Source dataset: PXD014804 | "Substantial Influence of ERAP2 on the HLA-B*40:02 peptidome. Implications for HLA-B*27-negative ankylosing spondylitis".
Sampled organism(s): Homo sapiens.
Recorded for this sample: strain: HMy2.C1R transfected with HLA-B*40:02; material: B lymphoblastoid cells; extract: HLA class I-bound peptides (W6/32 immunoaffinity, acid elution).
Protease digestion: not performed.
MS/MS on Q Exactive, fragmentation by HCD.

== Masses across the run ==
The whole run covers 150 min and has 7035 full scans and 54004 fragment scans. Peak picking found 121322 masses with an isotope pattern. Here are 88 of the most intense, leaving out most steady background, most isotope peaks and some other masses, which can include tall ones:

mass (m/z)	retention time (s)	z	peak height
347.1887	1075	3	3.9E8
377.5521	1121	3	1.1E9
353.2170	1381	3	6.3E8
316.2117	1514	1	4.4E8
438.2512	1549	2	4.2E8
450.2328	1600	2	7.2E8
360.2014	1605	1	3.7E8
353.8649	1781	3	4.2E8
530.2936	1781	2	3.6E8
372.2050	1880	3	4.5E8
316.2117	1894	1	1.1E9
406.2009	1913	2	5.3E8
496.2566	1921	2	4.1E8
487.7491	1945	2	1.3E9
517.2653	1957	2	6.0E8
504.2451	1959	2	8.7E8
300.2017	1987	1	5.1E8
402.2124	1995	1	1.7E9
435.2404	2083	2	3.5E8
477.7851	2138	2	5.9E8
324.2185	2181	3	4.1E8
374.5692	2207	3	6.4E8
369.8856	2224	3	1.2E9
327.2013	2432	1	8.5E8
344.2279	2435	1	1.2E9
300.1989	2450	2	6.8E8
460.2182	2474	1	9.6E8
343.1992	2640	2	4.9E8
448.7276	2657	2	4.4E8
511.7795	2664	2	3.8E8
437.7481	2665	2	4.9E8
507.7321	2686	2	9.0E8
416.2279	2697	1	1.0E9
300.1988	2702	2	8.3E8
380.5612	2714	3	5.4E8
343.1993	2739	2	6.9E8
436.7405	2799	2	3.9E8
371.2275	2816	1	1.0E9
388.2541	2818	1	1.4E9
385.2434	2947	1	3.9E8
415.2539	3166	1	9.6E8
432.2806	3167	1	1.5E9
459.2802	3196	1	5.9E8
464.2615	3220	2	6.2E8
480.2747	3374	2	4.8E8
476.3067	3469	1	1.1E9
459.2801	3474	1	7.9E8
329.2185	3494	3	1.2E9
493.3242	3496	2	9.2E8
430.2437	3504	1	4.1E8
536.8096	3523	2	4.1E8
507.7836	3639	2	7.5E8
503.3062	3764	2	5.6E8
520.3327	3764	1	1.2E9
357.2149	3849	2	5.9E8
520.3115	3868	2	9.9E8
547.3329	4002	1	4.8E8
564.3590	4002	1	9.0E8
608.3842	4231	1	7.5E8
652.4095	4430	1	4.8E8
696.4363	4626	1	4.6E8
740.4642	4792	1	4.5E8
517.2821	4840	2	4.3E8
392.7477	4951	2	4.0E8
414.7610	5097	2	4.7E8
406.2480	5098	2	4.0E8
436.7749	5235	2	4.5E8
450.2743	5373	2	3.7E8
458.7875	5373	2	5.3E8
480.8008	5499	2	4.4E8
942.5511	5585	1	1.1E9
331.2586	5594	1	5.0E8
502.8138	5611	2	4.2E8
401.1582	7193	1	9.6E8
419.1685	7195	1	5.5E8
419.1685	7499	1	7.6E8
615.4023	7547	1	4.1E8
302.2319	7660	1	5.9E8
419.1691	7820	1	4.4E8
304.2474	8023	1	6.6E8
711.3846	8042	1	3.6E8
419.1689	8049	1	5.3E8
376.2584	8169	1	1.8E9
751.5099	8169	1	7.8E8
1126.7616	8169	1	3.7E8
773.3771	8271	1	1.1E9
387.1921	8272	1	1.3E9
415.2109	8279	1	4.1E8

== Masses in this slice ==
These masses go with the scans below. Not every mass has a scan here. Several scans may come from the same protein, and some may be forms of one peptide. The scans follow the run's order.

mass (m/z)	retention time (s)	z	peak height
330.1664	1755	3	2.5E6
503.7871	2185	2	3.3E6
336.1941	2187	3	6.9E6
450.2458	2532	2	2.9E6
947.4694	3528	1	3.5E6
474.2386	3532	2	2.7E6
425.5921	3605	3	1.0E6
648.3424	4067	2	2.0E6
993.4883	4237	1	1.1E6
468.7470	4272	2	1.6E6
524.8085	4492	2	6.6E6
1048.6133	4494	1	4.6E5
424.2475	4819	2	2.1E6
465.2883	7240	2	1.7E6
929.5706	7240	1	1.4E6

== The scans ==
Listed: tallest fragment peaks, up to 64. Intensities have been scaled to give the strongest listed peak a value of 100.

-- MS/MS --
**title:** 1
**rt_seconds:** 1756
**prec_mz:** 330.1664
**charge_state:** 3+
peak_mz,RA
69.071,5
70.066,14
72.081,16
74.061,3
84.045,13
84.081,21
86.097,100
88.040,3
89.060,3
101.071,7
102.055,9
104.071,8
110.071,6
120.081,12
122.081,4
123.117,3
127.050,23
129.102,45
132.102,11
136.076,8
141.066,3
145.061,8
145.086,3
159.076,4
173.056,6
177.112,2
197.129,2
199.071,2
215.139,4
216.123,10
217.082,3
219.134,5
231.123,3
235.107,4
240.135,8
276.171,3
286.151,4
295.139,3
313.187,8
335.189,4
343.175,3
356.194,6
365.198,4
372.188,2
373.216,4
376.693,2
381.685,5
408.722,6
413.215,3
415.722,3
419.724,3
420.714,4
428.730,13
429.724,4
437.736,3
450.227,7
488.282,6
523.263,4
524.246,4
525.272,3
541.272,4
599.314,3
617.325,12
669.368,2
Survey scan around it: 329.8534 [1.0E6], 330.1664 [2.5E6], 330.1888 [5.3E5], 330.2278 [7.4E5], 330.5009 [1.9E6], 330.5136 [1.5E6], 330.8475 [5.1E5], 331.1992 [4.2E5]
Assignment: GDFKQGHSI
Posterior probability: 99%
Peak labels: 84.045: immonium Q-NH3, 84.081: immonium K-NH3, 86.097: immonium L/I, 88.040: immonium D, 101.071: immonium Q, 110.071: immonium H, 120.081: immonium F, 132.102: y1, 145.061: a2, 173.056: b2, 219.134: y2, 335.189: y6^2, 356.194: y3, 408.722: y7^2, 413.215: y4, 523.263: y5-H2O, 524.246: y5-NH3, 541.272: y5, 669.368: y6

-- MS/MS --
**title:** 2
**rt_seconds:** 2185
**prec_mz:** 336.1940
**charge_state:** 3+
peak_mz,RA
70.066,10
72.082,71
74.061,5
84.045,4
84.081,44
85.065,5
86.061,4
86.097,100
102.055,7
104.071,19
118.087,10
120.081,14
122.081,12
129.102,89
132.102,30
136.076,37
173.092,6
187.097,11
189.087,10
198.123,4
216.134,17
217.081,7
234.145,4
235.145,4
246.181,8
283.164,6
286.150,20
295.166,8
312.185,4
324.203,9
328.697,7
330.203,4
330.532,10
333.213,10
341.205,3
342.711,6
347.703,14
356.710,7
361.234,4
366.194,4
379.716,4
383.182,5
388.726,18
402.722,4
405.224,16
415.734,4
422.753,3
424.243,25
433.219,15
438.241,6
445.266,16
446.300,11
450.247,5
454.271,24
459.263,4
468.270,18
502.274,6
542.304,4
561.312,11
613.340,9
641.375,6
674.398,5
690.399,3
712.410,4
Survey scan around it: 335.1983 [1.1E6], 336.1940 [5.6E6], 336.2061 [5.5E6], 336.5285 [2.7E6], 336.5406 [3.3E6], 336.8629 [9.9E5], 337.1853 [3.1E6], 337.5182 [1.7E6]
Assignment: AERGAKVYL
Posterior probability: 98%
Peak labels: 72.082: immonium V, 84.045: immonium E-H2O, 84.081: immonium K-NH3, 86.097: immonium L/I, 102.055: immonium E, 132.102: y1, 136.076: immonium Y, 173.092: a2, 295.166: y2, 347.703: b7-H2O^2, 356.710: b7^2, 438.241: b8^2, 459.263: y8-H2O^2, 468.270: y8^2, 613.340: b6, 712.410: b7

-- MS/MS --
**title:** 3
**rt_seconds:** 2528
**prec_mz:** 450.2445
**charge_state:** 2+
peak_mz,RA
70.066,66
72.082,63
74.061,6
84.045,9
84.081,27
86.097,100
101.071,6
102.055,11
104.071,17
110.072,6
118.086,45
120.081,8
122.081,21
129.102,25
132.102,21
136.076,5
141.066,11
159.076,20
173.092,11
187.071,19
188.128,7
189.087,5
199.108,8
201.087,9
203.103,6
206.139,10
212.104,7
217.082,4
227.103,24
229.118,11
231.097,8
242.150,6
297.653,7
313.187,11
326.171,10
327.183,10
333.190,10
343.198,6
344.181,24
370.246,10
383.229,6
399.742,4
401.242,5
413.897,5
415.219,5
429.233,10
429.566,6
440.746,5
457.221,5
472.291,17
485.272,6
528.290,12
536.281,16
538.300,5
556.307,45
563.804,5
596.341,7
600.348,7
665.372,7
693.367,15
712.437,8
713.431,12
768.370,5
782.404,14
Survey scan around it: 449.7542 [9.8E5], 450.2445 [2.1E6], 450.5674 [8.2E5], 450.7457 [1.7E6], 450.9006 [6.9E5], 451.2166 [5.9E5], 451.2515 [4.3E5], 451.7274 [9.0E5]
Assignment: GEKGLAPEV
Posterior probability: 99%
Peak labels: 70.066: immonium P, 72.082: immonium V, 84.045: immonium E-H2O, 84.081: immonium K-NH3, 86.097: immonium L/I, 102.055: immonium E, 118.086: y1, 159.076: a2, 187.071: b2, 199.108: internal-PE-CO, 227.103: internal-PE, 229.118: y2-H2O, 242.150: internal-GLA, 326.171: y3-H2O, 327.183: b7^2, 344.181: y3, 370.246: internal-KGLA, 415.219: y4, 485.272: b5, 538.300: b6-H2O, 556.307: b6, 782.404: b8

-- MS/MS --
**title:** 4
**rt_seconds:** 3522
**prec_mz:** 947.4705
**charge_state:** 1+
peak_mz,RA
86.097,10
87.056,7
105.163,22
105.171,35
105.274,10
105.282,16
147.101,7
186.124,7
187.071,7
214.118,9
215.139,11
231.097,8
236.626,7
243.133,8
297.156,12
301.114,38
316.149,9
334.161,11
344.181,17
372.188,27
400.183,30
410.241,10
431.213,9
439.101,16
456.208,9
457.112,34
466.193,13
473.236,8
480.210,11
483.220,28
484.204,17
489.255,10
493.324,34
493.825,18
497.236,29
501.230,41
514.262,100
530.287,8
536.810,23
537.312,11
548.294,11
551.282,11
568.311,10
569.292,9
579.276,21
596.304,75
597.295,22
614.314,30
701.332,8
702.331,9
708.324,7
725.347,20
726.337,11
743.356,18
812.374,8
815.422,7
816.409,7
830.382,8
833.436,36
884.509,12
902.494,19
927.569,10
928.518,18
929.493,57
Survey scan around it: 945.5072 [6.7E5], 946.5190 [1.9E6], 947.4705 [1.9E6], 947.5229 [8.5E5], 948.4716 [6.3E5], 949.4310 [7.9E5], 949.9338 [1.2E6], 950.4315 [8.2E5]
Assignment: GENVTIESV
Posterior probability: 99%
Peak labels: 86.097: immonium L/I, 87.056: immonium N, 187.071: b2, 301.114: b3, 316.149: y3-H2O, 334.161: y3, 344.181: internal-TIE, 372.188: a4, 400.183: b4, 431.213: internal-TIES, 473.236: a5, 483.220: b5-H2O, 484.204: b5-NH3, 501.230: b5, 530.287: y5-H2O, 548.294: y5, 596.304: b6-H2O, 614.314: b6, 725.347: b7-H2O, 726.337: b7-NH3, 743.356: b7, 812.374: b8-H2O, 830.382: b8

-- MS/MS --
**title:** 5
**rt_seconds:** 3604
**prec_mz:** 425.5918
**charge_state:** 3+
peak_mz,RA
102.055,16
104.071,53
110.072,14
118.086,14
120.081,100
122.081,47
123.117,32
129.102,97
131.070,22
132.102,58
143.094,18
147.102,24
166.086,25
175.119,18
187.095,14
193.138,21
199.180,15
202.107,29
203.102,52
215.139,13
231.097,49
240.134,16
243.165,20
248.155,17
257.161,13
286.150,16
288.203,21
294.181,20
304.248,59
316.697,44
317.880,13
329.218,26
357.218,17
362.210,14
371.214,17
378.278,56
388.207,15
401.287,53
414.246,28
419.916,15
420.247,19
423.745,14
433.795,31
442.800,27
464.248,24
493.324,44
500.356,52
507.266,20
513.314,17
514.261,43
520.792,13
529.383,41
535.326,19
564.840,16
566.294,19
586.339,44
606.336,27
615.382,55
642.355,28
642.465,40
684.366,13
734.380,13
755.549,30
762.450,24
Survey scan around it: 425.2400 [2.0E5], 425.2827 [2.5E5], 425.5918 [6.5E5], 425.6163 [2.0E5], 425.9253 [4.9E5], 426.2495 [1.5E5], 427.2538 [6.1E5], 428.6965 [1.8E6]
Assignment: REKVFDVIIR
Posterior probability: 99%
Peak labels: 102.055: immonium E, 120.081: immonium F, 175.119: y1, 248.155: b4-H2O^2, 257.161: b4^2, 286.150: b2, 288.203: y2, 388.207: b6^2, 401.287: y3, 414.246: b3, 419.916: parent-NH3^3, 420.247: parent-NH3^3 isotope, 500.356: y4, 513.314: b4, 615.382: y5, 762.450: y6

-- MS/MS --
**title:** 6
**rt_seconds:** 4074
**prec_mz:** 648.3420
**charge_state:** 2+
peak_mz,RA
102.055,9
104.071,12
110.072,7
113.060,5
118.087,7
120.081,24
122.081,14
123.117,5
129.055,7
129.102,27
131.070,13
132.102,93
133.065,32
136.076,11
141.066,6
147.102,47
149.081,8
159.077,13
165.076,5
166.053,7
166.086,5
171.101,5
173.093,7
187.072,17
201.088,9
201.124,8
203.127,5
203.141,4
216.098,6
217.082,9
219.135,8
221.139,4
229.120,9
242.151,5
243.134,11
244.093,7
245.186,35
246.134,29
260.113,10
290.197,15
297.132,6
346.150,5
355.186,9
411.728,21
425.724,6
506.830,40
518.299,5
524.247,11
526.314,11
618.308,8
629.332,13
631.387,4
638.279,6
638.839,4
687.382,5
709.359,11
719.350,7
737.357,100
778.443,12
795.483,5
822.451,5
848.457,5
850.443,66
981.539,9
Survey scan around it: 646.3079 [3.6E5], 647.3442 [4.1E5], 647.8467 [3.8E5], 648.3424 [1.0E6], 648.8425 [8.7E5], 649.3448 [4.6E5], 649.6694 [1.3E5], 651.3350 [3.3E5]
Assignment: GEFFKDVRQGL
Posterior probability: 80%
Peak labels: 102.055: immonium E, 120.081: immonium F, 132.102: y1, 159.077: a2, 187.072: b2, 687.382: y6

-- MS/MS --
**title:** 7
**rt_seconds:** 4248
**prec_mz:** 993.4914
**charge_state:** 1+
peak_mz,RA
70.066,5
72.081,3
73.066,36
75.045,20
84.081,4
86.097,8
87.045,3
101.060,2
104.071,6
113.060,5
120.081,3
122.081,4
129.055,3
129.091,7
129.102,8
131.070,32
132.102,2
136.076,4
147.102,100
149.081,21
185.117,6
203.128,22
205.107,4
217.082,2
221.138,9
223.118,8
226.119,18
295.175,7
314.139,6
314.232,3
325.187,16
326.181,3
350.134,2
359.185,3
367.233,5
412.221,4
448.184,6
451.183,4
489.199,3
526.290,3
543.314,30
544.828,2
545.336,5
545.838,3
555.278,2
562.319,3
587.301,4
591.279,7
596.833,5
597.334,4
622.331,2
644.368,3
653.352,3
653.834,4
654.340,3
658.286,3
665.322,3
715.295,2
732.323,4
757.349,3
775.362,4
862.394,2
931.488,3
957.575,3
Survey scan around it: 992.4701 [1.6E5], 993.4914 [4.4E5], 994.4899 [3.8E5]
Assignment: GEYTPQVSL
Posterior probability: 99%
Peak labels: 70.066: immonium P, 72.081: immonium V, 86.097: immonium L/I, 132.102: y1, 136.076: immonium Y, 350.134: b3, 451.183: b4, 526.290: y5-NH3, 543.314: y5, 644.368: y6, 658.286: b6-H2O, 757.349: b7-H2O, 775.362: b7, 862.394: b8

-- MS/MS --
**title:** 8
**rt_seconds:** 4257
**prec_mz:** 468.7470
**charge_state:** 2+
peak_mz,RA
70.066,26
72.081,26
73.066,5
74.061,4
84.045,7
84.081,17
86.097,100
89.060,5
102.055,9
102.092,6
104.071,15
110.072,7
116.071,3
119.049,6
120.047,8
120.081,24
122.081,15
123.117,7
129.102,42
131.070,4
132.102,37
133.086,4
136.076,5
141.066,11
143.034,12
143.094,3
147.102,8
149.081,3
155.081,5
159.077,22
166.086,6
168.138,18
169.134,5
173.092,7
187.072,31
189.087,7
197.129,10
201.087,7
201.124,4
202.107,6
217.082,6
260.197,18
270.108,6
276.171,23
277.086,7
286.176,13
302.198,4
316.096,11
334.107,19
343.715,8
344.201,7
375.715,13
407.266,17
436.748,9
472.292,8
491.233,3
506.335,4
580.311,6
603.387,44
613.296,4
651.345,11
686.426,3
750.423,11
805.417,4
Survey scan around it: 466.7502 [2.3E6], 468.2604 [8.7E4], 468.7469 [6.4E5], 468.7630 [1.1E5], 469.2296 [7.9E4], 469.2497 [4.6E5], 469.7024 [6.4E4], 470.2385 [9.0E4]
Assignment: GEM[Oxidation]PVFKL
Posterior probability: 99%
Peak labels: 70.066: immonium P, 72.081: immonium V, 84.045: immonium E-H2O, 84.081: immonium K-NH3, 86.097: immonium L/I, 102.055: immonium E, 120.081: immonium F, 132.102: y1, 159.077: a2, 169.134: internal-PV-CO, 187.072: b2, 197.129: internal-PV, 260.197: y2, 270.108: b3-CH4SO, 276.171: internal-FK, 277.086: internal-EM[Oxidation], 302.198: y5^2, 316.096: b3-H2O, 334.107: b3, 343.715: y6-CH4SO^2, 375.715: y6^2, 407.266: y3, 436.748: parent-CH4SO^2, 472.292: internal-PVFK, 491.233: internal-M[Oxidation]PVF, 506.335: y4, 603.387: y5, 613.296: b6-CH4SO, 686.426: y6-CH4SO, 750.423: y6

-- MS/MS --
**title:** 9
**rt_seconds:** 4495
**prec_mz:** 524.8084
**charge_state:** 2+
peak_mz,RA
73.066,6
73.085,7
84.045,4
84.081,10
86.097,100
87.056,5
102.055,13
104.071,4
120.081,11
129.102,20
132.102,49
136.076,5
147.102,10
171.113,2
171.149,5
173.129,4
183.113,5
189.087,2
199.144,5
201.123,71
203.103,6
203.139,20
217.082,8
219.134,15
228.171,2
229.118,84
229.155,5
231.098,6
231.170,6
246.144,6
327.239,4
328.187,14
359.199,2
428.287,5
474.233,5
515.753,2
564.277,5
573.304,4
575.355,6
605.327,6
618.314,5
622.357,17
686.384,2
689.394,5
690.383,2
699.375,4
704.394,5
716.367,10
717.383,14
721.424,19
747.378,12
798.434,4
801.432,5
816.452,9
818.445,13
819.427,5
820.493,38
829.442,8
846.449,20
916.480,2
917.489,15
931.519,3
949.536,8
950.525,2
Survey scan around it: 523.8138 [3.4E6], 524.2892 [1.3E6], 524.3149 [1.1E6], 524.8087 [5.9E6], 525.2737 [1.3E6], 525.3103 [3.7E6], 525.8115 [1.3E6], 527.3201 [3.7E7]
Assignment: VEVVKTFNL
Posterior probability: 99%
Peak labels: 84.045: immonium E-H2O, 84.081: immonium K-NH3, 86.097: immonium L/I, 87.056: immonium N, 102.055: immonium E, 120.081: immonium F, 132.102: y1, 171.149: internal-VV-CO, 199.144: internal-VV, 201.123: a2, 228.171: internal-VK, 229.118: b2, 246.144: y2, 327.239: internal-VVK, 328.187: b3, 428.287: internal-VVKT, 605.327: y5-NH3, 622.357: y5, 704.394: y6-NH3, 721.424: y6, 820.493: y7, 931.519: y8-H2O, 949.536: y8

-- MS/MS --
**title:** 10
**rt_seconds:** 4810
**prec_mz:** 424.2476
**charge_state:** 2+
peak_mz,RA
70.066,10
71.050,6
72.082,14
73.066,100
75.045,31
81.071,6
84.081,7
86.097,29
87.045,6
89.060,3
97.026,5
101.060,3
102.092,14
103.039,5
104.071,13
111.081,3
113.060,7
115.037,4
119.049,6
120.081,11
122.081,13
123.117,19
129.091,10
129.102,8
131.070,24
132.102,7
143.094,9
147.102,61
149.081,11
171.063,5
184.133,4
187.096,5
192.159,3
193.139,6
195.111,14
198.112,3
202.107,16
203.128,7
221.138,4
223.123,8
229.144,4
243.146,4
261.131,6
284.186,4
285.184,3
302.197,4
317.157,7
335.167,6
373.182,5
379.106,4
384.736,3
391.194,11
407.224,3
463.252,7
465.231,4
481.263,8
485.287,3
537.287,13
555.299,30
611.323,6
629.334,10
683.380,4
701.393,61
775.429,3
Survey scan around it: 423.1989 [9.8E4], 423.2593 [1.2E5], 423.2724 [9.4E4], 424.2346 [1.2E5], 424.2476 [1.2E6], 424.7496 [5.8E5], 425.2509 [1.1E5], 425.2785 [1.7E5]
Assignment: unknown

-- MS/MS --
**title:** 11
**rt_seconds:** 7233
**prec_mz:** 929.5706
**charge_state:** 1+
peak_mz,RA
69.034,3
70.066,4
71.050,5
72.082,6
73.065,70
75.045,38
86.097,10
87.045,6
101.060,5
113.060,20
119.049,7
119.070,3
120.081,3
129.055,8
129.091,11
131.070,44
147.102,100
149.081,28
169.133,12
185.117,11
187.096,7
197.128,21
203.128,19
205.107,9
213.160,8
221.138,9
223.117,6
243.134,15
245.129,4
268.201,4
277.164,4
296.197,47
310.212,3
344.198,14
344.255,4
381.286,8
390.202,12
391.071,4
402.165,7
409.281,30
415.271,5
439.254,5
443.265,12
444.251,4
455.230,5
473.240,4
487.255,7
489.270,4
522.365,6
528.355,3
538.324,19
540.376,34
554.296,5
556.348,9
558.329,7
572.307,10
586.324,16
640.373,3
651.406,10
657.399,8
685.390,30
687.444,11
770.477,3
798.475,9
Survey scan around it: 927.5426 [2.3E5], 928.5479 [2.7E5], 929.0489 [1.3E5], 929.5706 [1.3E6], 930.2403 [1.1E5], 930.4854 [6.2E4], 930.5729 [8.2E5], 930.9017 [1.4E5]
Assignment: IEFPVVLL
Posterior probability: 99%
Peak labels: 70.066: immonium P, 72.082: immonium V, 86.097: immonium L/I, 120.081: immonium F, 243.134: b2, 344.255: y3, 390.202: b3, 487.255: b4, 540.376: y5, 558.329: a5, 586.324: b5, 657.399: a6, 685.390: b6, 687.444: y6, 770.477: a7, 798.475: b7

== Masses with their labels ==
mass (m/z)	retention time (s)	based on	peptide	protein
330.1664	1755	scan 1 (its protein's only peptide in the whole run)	GDFKQGHSI	TTI1 (rests on one peptide)
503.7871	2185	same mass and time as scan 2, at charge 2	AERGAKVYL	PGS1
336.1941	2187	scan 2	AERGAKVYL	PGS1
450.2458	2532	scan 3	GEKGLAPEV	HARS1
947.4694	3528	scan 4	GENVTIESV	FUS
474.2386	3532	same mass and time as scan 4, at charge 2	GENVTIESV	FUS
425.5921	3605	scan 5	REKVFDVIIR	HARS1
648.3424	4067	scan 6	GEFFKDVRQGL (uncertain)	SBNO1, if the peptide is right
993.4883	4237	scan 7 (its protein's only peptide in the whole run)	GEYTPQVSL	CENPBD1P (rests on one peptide)
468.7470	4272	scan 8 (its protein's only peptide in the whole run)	GEM[Oxidation]PVFKL	TRIM66 (rests on one peptide)
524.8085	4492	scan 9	VEVVKTFNL	HDAC2
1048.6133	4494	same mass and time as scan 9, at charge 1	VEVVKTFNL	HDAC2
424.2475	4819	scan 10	unknown	-
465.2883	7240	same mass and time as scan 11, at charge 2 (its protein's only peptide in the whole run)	IEFPVVLL	ERI1 (rests on one peptide)
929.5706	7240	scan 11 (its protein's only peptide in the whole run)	IEFPVVLL	ERI1 (rests on one peptide)

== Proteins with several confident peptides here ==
- Scans 3 and 5: 2 peptides of Histidine--tRNA ligase, cytoplasmic (HARS1, P12081). These scans cover residues 73-82 and 255-263 of its 509 residues.